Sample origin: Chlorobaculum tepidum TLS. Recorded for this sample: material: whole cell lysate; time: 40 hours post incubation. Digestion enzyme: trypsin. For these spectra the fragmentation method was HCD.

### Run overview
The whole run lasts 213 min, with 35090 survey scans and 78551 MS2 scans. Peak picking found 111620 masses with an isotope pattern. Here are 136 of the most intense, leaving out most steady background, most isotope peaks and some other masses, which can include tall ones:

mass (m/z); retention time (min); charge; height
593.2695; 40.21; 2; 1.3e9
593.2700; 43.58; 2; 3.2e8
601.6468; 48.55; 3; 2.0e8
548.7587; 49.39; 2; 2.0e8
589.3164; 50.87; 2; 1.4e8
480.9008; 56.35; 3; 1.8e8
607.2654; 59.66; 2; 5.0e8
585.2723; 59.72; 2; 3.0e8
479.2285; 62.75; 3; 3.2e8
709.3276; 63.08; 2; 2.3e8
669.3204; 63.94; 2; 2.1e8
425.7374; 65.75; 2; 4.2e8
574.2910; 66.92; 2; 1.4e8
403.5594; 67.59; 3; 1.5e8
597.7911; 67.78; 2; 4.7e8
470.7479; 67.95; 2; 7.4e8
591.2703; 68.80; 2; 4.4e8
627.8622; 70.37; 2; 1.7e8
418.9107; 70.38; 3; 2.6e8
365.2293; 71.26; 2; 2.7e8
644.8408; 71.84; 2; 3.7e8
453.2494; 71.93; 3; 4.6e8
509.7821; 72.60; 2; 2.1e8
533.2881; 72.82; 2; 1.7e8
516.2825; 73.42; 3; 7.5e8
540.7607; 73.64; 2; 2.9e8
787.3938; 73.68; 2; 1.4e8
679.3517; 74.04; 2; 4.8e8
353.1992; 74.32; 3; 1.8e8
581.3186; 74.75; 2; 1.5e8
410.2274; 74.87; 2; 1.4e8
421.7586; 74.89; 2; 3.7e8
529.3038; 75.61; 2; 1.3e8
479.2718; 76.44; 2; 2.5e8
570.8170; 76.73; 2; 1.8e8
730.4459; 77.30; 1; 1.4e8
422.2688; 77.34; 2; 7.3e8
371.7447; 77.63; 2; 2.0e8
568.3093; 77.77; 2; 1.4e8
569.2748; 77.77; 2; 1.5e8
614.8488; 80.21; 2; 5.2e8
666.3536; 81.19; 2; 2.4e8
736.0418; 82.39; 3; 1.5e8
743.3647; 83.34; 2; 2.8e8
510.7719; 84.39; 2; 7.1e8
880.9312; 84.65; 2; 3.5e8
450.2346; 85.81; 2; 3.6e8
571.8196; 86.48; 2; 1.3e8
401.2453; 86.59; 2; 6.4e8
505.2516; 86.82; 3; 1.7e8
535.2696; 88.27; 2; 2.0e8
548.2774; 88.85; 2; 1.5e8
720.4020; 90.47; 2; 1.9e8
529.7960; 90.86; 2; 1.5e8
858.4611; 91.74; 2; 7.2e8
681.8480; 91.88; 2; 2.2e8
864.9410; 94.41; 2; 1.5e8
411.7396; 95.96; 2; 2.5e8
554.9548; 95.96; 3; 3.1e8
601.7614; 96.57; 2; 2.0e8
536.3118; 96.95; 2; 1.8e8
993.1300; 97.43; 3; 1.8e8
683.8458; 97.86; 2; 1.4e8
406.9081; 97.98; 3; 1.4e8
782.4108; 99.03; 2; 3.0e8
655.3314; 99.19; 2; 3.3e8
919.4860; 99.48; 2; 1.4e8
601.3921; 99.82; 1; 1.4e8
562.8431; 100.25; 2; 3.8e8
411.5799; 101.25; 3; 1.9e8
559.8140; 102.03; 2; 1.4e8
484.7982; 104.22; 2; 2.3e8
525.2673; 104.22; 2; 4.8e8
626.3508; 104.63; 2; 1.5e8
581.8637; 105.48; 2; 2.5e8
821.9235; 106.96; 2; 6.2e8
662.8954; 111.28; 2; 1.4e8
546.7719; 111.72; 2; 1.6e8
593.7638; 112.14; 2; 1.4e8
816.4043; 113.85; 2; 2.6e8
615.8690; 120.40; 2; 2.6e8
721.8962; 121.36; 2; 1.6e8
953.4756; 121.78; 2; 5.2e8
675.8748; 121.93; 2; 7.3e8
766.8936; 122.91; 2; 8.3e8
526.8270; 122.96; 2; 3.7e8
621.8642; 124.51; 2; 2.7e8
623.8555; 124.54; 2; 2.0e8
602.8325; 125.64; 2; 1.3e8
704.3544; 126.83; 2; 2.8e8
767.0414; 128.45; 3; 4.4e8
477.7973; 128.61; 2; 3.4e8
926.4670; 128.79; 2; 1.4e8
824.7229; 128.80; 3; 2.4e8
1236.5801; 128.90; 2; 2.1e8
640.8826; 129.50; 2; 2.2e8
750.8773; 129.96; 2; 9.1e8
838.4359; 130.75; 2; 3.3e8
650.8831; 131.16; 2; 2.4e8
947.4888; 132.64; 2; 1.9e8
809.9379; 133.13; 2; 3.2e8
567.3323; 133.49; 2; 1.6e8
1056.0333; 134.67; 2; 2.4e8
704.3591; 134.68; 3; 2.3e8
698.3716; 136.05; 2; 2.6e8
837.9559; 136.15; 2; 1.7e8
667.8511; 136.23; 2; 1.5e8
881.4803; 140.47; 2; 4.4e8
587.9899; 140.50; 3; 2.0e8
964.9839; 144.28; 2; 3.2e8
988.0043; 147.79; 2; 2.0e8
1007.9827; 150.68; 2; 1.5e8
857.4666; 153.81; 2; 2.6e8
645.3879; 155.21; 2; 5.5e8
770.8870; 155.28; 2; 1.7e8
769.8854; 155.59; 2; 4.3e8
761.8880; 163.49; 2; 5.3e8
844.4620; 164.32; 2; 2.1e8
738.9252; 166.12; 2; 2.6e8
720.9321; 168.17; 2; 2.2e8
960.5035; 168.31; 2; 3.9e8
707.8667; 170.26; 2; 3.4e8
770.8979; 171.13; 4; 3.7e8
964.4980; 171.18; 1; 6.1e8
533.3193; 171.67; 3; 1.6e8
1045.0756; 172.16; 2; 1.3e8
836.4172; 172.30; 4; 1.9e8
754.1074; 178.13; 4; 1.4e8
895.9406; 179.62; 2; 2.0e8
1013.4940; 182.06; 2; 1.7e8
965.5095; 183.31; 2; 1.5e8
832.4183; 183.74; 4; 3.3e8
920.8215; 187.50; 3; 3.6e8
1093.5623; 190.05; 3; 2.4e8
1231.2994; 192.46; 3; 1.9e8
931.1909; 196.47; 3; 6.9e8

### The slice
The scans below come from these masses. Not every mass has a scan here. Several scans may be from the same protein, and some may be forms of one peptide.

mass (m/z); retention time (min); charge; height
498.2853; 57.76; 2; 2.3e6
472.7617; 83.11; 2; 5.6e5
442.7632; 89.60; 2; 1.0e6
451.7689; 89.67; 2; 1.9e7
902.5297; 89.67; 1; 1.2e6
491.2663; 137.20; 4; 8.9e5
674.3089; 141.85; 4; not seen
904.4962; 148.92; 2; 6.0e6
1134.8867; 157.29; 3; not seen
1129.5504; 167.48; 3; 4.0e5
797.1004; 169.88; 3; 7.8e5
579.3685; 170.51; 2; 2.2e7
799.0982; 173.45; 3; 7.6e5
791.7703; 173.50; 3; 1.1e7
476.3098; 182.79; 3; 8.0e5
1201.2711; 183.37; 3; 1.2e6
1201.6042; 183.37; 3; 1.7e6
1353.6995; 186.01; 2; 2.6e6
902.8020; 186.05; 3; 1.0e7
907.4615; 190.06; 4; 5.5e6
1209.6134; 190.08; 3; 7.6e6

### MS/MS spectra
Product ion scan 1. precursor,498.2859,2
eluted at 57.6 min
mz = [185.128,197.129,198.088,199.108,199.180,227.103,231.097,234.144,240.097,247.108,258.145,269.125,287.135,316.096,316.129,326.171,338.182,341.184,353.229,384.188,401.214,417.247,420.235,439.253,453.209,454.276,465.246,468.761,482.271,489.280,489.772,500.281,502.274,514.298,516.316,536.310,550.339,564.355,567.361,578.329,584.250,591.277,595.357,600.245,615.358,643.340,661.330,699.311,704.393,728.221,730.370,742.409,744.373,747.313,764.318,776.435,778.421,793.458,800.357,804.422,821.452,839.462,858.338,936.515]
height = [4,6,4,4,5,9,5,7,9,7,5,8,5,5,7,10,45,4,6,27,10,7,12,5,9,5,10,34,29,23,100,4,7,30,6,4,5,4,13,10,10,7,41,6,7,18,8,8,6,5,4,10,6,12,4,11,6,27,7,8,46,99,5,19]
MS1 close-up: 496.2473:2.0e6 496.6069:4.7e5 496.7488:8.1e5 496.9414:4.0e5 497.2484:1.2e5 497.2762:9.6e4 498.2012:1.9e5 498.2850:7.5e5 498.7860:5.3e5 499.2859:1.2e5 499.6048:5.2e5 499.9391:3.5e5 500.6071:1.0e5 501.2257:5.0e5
Call: RPVELPER
Conf.: 99%
Source protein: Uncharacterized protein (CT0912, Q8KDY2)
Ion assignments:
197.129	internal PV
199.108	internal PE-CO
227.103	internal PE
287.135	y2-NH3
326.171	internal PVE
353.229	b3
384.188	y3-NH3
401.214	y3
420.235	y7++
439.253	internal PVEL
454.276	a4
465.246	b4-NH3
482.271	b4
489.280	p-H2O++
489.772	p-NH3++
514.298	y4
536.310	internal PVELP
567.361	a5
578.329	b5-NH3
595.357	b5
643.340	y5
742.409	y6
793.458	a7
804.422	b7-NH3
821.452	b7
839.462	y7

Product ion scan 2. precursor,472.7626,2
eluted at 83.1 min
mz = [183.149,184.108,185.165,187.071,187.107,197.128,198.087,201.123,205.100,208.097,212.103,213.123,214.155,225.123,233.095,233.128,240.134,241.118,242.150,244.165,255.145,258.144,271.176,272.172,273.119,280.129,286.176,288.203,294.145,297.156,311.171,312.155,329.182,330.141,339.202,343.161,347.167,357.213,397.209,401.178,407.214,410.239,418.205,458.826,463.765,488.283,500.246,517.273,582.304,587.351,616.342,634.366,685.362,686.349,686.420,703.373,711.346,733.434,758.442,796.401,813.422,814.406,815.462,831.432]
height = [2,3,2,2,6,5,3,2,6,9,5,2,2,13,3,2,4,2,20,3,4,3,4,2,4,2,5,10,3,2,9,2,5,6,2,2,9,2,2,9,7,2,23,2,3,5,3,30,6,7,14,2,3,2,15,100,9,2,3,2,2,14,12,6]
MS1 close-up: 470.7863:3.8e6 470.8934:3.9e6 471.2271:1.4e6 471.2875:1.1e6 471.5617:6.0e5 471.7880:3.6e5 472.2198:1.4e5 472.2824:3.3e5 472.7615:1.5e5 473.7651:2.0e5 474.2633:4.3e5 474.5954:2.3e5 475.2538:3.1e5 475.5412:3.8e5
Call: LQSVVAGDR
Conf.: 99%
Source protein: Uncharacterized protein (CT0912, Q8KDY2)
Ion assignments:
187.107	internal SV
214.155	a2
225.123	b2-NH3
242.150	b2
273.119	y2-NH3
286.176	internal SVV
311.171	b3-H2O
312.155	b3-NH3
329.182	b3
330.141	y3-NH3
343.161	internal VAGD
347.167	y3
357.213	internal SVVA
401.178	y4-NH3
407.214	y8-H2O++
410.239	b4-H2O
418.205	y4
500.246	y5-NH3
517.273	y5
616.342	y6
685.362	y7-H2O
686.349	y7-NH3
703.373	y7
813.422	y8-H2O
814.406	y8-NH3
831.432	y8

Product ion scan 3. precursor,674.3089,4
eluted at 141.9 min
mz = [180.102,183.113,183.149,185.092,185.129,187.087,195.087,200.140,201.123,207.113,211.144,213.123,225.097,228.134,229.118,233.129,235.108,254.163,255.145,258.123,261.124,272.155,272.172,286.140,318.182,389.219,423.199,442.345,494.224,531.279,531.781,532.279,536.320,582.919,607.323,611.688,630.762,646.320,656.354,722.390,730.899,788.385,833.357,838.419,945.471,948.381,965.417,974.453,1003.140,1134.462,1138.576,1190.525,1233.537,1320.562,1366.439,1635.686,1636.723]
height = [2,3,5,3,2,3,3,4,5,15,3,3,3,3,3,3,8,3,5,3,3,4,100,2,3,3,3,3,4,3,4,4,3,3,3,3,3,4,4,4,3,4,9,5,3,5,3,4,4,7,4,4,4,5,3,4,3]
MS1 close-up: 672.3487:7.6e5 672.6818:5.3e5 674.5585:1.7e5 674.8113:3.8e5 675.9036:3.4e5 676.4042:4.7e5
Call: AYIM[Oxidation]HGVWESVWDHENSHLDPR
Conf.: 90%
Source protein: Uncharacterized protein (CT0912, Q8KDY2)
Ion assignments:
195.087	internal HG
201.123	internal LD-CO
207.113	a2
225.097	internal SH
229.118	internal LD
235.108	b2
254.163	y2-H2O
255.145	y2-NH3
272.172	y2
788.385	b7
838.419	y7
974.453	b8
1190.525	b10

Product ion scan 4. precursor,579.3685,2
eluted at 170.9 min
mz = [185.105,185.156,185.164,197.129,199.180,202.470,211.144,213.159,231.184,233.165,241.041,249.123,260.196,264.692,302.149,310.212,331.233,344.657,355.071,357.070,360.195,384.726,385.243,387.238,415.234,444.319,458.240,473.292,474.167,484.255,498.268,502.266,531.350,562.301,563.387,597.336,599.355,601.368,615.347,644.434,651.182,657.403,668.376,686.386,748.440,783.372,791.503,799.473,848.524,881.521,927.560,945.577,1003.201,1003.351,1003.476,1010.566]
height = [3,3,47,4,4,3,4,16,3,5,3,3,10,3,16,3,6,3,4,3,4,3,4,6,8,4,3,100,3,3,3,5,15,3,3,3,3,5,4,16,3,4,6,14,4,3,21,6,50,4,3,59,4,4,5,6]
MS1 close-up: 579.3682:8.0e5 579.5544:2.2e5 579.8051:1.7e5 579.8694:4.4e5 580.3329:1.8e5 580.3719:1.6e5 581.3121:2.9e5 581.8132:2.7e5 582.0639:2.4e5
Call: VLPGFLSLALK
Conf.: 99%
Source protein: Uncharacterized protein (CT0912, Q8KDY2)
Ion assignments:
185.164	a2
211.144	internal LP
213.159	b2
260.196	y2
302.149	internal PGF
310.212	b3
331.233	y3
385.243	internal LSLA
415.234	internal LPGF
444.319	y4
473.292	y9++
502.266	internal PGFLS
531.350	y5
615.347	internal PGFLSL
644.434	y6
791.503	y7
848.524	y8
927.560	y9-H2O
945.577	y9

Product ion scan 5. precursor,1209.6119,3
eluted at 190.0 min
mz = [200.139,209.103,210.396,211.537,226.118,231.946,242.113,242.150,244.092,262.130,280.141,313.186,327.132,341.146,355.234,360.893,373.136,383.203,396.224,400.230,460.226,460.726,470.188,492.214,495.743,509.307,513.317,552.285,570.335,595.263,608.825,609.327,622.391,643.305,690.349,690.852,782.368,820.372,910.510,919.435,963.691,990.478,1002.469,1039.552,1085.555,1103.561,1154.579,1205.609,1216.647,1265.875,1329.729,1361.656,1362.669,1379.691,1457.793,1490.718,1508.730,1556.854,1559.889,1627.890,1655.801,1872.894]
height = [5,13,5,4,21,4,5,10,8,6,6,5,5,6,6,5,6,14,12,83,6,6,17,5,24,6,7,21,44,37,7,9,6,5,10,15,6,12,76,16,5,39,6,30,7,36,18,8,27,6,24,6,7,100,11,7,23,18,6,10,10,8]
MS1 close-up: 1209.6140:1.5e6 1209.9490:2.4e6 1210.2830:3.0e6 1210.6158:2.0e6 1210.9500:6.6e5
Call: HAAWEPQVAILLQVAQDTFEPQDEPSGVGLPGAR
Conf.: 99%
Source protein: Uncharacterized protein (CT0912, Q8KDY2)
Ion assignments:
209.103	b2
226.118	internal PQ
242.113	internal PSG
242.150	internal LQ
244.092	internal QD
262.130	b3-H2O
280.141	b3
341.146	internal PQD
355.234	internal LLQ
373.136	internal QDE
383.203	y4-NH3
396.224	internal PQVA
400.230	y4
460.226	b8++
460.726	b8++ 13C
470.188	internal EPQD
495.743	b9++
509.307	internal PQVAI
513.317	y5
552.285	b10++
570.335	y6
595.263	b5
608.825	b11++
609.327	b11++ 13C
622.391	internal PQVAIL
690.349	y14++
690.852	y14++ 13C
820.372	b7
910.510	y10
919.435	b8
990.478	b9
1039.552	y11
1085.555	b10-H2O
1103.561	b10
1154.579	y12
1216.647	b11
1329.729	b12
1362.669	y14-NH3
1379.691	y14
1457.793	b13
1490.718	y15-H2O
1508.730	y15
1556.854	b14
1627.890	b15
1655.801	y16

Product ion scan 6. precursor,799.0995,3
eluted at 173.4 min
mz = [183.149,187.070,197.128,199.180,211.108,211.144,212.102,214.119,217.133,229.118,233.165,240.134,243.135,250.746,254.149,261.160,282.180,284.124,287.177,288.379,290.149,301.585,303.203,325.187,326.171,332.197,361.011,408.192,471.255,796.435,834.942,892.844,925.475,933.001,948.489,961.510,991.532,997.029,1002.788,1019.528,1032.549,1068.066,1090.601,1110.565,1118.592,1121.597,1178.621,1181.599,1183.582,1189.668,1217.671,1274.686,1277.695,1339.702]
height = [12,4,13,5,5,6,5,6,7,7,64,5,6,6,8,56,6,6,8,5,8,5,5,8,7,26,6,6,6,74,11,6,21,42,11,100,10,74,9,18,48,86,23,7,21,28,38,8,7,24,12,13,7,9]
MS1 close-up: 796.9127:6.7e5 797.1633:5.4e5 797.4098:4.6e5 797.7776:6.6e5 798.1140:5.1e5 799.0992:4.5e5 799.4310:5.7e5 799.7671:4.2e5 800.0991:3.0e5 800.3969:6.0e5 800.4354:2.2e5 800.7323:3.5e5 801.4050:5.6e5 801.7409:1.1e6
Call: no confident match

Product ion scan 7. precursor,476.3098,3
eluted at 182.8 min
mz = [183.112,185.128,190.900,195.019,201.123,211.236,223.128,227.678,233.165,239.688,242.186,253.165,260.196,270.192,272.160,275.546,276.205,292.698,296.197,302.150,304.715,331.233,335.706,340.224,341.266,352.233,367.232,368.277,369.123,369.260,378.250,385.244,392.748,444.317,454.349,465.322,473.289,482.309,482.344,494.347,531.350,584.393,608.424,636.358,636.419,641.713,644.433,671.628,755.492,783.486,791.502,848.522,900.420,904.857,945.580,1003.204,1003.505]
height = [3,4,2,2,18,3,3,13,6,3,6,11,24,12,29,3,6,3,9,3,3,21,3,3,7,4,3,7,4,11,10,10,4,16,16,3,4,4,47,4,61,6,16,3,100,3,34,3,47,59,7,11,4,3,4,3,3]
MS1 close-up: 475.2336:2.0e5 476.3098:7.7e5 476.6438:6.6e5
Relative to scan 4, this peptide measures about 269.19 Da heavier. Shared peaks include scan 4's y3, y4, y5, y6, y7, y8, y9 and y9++. Shifted by that mass: that scan's b2 to 482.344 (b4 here).
Call: LRVLPGFLSLALK
Conf.: 99%
Source protein: Uncharacterized protein (CT0912, Q8KDY2)
Ion assignments:
183.112	internal LS-H2O
185.128	internal LA
201.123	internal LS
233.165	b4-NH3++
242.186	y2-H2O
253.165	b2-NH3
260.196	y2
270.192	b2
272.160	internal SLA
302.150	internal PGF
331.233	y3
341.266	a3
352.233	b3-NH3
367.232	internal VLPG
369.260	b3
385.244	internal LSLA
444.317	y4
454.349	a4
465.322	b4-NH3
473.289	y9++
482.344	b4
531.350	y5
608.424	a6
636.419	b6
644.433	y6
755.492	a7
783.486	b7
791.502	y7
848.522	y8
945.580	y9

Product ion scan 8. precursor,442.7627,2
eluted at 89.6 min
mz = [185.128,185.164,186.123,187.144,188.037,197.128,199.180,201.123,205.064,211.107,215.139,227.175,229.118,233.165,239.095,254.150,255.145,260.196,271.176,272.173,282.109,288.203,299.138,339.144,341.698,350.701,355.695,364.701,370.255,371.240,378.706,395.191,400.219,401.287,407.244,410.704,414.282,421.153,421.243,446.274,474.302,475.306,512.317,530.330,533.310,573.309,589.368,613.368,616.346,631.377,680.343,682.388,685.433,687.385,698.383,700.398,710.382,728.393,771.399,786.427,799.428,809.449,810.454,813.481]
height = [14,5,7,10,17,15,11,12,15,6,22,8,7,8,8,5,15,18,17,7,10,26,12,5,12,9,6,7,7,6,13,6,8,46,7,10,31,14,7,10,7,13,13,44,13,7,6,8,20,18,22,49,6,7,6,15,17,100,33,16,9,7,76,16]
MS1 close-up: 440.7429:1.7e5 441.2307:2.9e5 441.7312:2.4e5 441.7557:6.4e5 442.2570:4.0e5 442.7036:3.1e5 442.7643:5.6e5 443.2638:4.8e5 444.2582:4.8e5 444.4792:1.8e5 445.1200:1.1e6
Call: ALS[Dehydrated]TEILR
Conf.: 75%
Other possibilities: ALST[Dehydrated]EILR 15%
Localization is not certain.
Source protein: Uncharacterized protein (CT0912, Q8KDY2)
Ion assignments, taking the likeliest candidate:
185.128	b2
254.150	b3
271.176	y2-NH3
288.203	y2
341.698	y6-H2O++
350.701	y6++
401.287	y3
407.244	y7++
512.317	y4-H2O
530.330	y4
613.368	y5-H2O
631.377	y5
682.388	y6-H2O
700.398	y6
813.481	y7

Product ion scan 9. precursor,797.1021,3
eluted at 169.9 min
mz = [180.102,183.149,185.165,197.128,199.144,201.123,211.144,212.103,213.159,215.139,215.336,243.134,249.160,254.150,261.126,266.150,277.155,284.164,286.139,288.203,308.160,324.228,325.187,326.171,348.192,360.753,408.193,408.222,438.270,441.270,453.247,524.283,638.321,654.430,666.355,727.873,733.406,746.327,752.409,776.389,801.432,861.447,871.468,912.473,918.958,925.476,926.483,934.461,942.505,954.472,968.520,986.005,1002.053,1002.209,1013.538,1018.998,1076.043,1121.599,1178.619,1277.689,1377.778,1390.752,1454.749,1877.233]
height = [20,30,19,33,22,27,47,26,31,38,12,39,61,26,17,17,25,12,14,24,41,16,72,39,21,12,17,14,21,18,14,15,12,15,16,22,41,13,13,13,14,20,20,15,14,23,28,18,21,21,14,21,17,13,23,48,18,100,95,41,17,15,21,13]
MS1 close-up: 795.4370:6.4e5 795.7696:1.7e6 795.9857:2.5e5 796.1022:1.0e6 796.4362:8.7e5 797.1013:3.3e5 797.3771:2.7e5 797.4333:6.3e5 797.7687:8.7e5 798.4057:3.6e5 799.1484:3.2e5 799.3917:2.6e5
Call: no confident match

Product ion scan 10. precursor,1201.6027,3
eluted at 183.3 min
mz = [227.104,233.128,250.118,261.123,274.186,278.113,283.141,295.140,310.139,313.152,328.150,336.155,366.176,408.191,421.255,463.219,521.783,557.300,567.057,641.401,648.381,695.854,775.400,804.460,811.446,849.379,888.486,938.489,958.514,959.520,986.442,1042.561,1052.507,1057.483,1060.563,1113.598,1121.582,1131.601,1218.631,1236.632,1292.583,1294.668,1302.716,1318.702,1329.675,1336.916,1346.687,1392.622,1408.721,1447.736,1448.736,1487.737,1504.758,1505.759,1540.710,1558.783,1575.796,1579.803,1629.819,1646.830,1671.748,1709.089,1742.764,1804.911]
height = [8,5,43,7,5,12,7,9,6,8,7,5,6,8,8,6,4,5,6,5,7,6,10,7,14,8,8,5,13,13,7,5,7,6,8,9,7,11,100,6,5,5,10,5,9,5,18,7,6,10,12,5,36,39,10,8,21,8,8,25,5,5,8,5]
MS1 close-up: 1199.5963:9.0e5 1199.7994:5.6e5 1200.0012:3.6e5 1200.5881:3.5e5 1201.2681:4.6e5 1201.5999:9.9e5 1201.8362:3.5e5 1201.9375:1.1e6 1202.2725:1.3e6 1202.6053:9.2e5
Call: NYPETYKGVLATAYLDGVAAGTQPYFYNLFVR selected as M+1
Conf.: 99%
Source protein: Uncharacterized protein (CT0912, Q8KDY2)
Ion assignments:
227.104	internal PE
233.128	internal YP-CO
250.118	a2
261.123	internal YP
274.186	y2
278.113	b2
310.139	internal PET-H2O
328.150	internal PET
336.155	internal TAY
408.191	internal PYF
421.255	y3
463.219	internal AYLD
648.381	y5
695.854	b13-H2O++
811.446	y6
958.514	y7
959.520	y7 13C
1052.507	b9
1121.582	y8
1218.631	y9
1236.632	b11
1346.687	y10
1408.721	b13
1447.736	y11
1448.736	y11 13C
1487.737	y12-NH3
1504.758	y12
1505.759	y12 13C
1575.796	y13
1629.819	y14-NH3
1646.830	y14

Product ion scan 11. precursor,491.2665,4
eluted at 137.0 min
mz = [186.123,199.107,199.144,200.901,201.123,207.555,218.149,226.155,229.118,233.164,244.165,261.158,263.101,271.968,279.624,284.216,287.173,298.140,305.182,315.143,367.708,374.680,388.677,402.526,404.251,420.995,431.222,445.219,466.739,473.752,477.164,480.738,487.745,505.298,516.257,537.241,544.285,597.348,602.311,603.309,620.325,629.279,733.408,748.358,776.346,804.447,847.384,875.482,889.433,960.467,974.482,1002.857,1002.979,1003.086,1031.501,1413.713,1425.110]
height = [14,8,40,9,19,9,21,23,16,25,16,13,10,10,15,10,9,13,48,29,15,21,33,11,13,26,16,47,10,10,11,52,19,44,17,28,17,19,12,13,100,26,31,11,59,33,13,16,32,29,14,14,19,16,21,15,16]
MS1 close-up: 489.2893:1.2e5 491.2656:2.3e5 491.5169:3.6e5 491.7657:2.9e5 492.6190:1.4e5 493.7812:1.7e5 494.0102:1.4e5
Call: VVPAHHDAFLAAIDTVSAK
Conf.: 99%
Source protein: Uncharacterized protein (CT0912, Q8KDY2)
Ion assignments:
199.144	b2
201.123	y2-NH3
218.149	y2
287.173	y3-H2O
305.182	y3
404.251	y4
487.745	b9++
505.298	y5
544.285	b10++
602.311	y6-H2O
620.325	y6
629.279	internal PAHHDA
733.408	y7
804.447	y8
875.482	y9
974.482	b9

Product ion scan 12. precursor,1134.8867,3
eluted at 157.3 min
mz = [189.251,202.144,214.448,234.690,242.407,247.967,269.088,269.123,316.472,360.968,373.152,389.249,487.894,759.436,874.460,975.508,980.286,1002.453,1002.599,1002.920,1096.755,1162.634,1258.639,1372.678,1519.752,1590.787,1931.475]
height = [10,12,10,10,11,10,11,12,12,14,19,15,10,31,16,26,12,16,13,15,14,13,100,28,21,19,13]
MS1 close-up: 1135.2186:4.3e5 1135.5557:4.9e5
Call: TGLSQSQASPM[Oxidation]QIQPGNAAFNPWTDAALDTIR
Conf.: 90%
Source protein: Uncharacterized protein (CT0912, Q8KDY2)
Ion assignments:
269.123	internal PGN
373.152	internal PM[Oxidation]Q
389.249	y3
759.436	y7
874.460	y8
975.508	y9
1258.639	y11
1372.678	y12
1519.752	y13
1590.787	y14

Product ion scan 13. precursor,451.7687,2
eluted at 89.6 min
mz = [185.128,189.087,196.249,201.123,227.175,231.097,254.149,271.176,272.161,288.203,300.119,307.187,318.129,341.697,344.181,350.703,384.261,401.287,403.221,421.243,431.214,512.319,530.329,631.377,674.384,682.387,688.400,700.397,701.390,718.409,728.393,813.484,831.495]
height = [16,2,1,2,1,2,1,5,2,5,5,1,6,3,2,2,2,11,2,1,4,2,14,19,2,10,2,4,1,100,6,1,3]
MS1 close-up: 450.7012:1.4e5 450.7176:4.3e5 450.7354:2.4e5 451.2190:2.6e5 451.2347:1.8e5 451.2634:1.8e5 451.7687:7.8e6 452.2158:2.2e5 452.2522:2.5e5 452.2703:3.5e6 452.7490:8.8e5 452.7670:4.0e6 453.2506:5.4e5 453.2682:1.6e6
Call: ALSTEILR
Conf.: 99%
Source protein: Uncharacterized protein (CT0912, Q8KDY2)
Ion assignments:
185.128	b2
189.087	internal ST
201.123	internal LS
227.175	internal IL
231.097	internal TE
254.149	b3-H2O
271.176	y2-NH3
272.161	b3
288.203	y2
300.119	internal STE-H2O
307.187	y5-H2O++
318.129	internal STE
344.181	internal TEI
350.703	y6-H2O++
384.261	y3-NH3
401.287	y3
431.214	internal LSTE
512.319	y4-H2O
530.329	y4
631.377	y5
700.397	y6-H2O
718.409	y6
813.484	y7-H2O
831.495	y7

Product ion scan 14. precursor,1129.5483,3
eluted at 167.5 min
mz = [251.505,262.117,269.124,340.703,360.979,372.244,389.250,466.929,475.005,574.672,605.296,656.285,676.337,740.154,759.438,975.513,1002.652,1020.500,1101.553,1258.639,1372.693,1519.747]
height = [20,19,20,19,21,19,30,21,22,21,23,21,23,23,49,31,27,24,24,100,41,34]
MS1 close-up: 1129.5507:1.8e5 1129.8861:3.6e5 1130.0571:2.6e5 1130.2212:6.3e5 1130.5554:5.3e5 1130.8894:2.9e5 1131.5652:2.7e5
Compared with scan 12, the neutral mass is about 16.02 Da lighter. The peaks in common include scan 12's y3, y7, y9, y11, y12 and y13.
Call: TGLSQSQASPMQIQPGNAAFNPWTDAALDTIR
Conf.: 60%
Source protein: Uncharacterized protein (CT0912, Q8KDY2), if the peptide is right
Ion assignments:
262.117	internal FN
269.124	internal PGN
389.250	y3
759.438	y7
975.513	y9
1020.500	y19-H2O++
1258.639	y11
1372.693	y12
1519.747	y13

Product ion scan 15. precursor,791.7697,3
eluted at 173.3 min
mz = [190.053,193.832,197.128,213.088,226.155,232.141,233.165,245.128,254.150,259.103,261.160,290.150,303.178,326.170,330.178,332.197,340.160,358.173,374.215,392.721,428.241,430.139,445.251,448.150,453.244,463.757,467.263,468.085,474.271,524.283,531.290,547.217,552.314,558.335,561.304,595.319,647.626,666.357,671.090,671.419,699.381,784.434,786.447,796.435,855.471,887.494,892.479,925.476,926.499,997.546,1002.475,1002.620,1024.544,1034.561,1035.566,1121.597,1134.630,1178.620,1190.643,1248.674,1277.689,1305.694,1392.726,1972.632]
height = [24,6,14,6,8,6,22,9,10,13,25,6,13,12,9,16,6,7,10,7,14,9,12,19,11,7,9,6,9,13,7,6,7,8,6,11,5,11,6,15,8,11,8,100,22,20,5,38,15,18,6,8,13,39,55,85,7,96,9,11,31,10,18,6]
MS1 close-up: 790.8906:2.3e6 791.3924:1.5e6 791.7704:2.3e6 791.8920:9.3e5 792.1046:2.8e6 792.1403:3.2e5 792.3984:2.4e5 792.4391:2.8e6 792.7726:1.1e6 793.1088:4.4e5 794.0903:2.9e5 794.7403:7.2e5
Call: FLAAAGPVGAAAVVGPVEPFYLTR
Conf.: 99%
Source protein: Uncharacterized protein (CT0912, Q8KDY2)
Ion assignments:
197.128	internal PV
233.165	a2
245.128	internal PF
254.150	internal GPV
261.160	b2
326.170	internal PVE
332.197	b3
467.263	internal PVGAAA
474.271	b5
531.290	b6
552.314	y4
561.304	y9++
699.381	y5
784.434	b9
796.435	y6
855.471	b10
925.476	y7
997.546	b12
1024.544	y8
1121.597	y9
1178.620	y10
1277.689	y11

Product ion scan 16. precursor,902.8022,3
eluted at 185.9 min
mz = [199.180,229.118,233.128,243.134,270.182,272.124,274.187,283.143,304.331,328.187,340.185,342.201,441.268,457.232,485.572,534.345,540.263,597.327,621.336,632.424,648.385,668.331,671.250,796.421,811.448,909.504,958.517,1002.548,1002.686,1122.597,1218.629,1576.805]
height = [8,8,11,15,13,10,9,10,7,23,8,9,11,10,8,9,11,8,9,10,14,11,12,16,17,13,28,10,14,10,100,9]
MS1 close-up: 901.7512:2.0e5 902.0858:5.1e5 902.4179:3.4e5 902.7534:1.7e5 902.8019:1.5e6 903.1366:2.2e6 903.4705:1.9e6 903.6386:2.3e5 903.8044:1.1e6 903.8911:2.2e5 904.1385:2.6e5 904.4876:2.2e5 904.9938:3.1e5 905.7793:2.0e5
Call: GVLATAYLDGVAAGTQPYFYNLFVR
Conf.: 90%
Source protein: Uncharacterized protein (CT0912, Q8KDY2)
Ion assignments:
229.118	internal LD
270.182	b3
272.124	internal DGV
274.187	y2
534.345	y4
648.385	y5
811.448	y6
958.517	y7
1218.629	y9

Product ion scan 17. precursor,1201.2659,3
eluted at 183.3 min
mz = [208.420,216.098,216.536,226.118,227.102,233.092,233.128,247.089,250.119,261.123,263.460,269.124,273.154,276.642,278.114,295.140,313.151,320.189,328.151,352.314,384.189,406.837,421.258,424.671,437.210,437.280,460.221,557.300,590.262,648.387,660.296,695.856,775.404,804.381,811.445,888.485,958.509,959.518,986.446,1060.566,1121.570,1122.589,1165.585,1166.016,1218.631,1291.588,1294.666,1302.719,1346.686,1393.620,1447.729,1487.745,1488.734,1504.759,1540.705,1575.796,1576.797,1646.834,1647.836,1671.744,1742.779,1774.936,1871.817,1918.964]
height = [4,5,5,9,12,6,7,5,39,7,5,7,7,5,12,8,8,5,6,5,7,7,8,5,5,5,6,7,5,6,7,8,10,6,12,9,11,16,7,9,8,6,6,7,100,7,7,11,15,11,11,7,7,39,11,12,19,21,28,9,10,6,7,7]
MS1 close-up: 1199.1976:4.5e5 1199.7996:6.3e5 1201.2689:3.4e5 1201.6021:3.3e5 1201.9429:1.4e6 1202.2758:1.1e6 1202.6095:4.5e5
Against scan 16, the neutral mass is about 895.39 Da heavier. Shared peaks include scan 16's y5, y6, y7 and y9. Shifted by that mass: scan 16's b3 to 1165.585 (b10 here).
Call: NYPETYKGVLATAYLDGVAAGTQPYFYNLFVR
Conf.: 90%
Source protein: Uncharacterized protein (CT0912, Q8KDY2)
Ion assignments:
226.118	internal QP
227.102	internal PE
233.128	internal YP-CO
250.119	a2
261.123	internal YP
278.114	b2
328.151	internal PET
384.189	internal GTQP
421.258	y3
648.387	y5
695.856	b13-H2O++
811.445	y6
958.509	y7
1121.570	y8
1165.585	b10
1218.631	y9
1346.686	y10
1447.729	y11
1487.745	y12-NH3
1504.759	y12
1575.796	y13
1576.797	y13 13C
1646.834	y14
1647.836	y14 13C

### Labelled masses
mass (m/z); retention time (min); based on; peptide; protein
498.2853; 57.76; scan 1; RPVELPER; Uncharacterized protein (Q8KDY2)
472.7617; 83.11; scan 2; LQSVVAGDR; Uncharacterized protein (Q8KDY2)
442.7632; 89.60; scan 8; ALS[Dehydrated]TEILR (site uncertain); Uncharacterized protein (Q8KDY2)
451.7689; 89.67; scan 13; ALSTEILR; Uncharacterized protein (Q8KDY2)
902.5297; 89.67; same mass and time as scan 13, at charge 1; ALSTEILR; Uncharacterized protein (Q8KDY2)
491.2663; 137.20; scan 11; VVPAHHDAFLAAIDTVSAK; Uncharacterized protein (Q8KDY2)
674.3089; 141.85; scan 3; AYIM[Oxidation]HGVWESVWDHENSHLDPR; Uncharacterized protein (Q8KDY2)
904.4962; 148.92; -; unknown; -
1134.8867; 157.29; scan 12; TGLSQSQASPM[Oxidation]QIQPGNAAFNPWTDAALDTIR; Uncharacterized protein (Q8KDY2)
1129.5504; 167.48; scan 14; TGLSQSQASPMQIQPGNAAFNPWTDAALDTIR (uncertain); Uncharacterized protein (Q8KDY2), if the peptide is right
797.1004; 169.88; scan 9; unknown; -
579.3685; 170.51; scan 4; VLPGFLSLALK; Uncharacterized protein (Q8KDY2)
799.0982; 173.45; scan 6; unknown; -
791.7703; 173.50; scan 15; FLAAAGPVGAAAVVGPVEPFYLTR; Uncharacterized protein (Q8KDY2)
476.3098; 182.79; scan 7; LRVLPGFLSLALK; Uncharacterized protein (Q8KDY2)
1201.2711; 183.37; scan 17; NYPETYKGVLATAYLDGVAAGTQPYFYNLFVR; Uncharacterized protein (Q8KDY2)
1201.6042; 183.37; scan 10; NYPETYKGVLATAYLDGVAAGTQPYFYNLFVR selected as M+1; Uncharacterized protein (Q8KDY2)
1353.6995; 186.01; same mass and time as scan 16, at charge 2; GVLATAYLDGVAAGTQPYFYNLFVR; Uncharacterized protein (Q8KDY2)
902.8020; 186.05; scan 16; GVLATAYLDGVAAGTQPYFYNLFVR; Uncharacterized protein (Q8KDY2)
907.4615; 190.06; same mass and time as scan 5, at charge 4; HAAWEPQVAILLQVAQDTFEPQDEPSGVGLPGAR; Uncharacterized protein (Q8KDY2)
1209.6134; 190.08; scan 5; HAAWEPQVAILLQVAQDTFEPQDEPSGVGLPGAR; Uncharacterized protein (Q8KDY2)

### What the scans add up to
- Scans 1, 2, 3, 4, 5, 7, 8, 10, 11, 12, 13, 15, 16 and 17: 12 peptides of Uncharacterized protein (CT0912, Q8KDY2). These scans cover residues 2-33, 47-78, 89-120, 164-172, 188-195, 211-244, 252-259 and 269-314 of its 320 residues. Scan 14 may belong here too.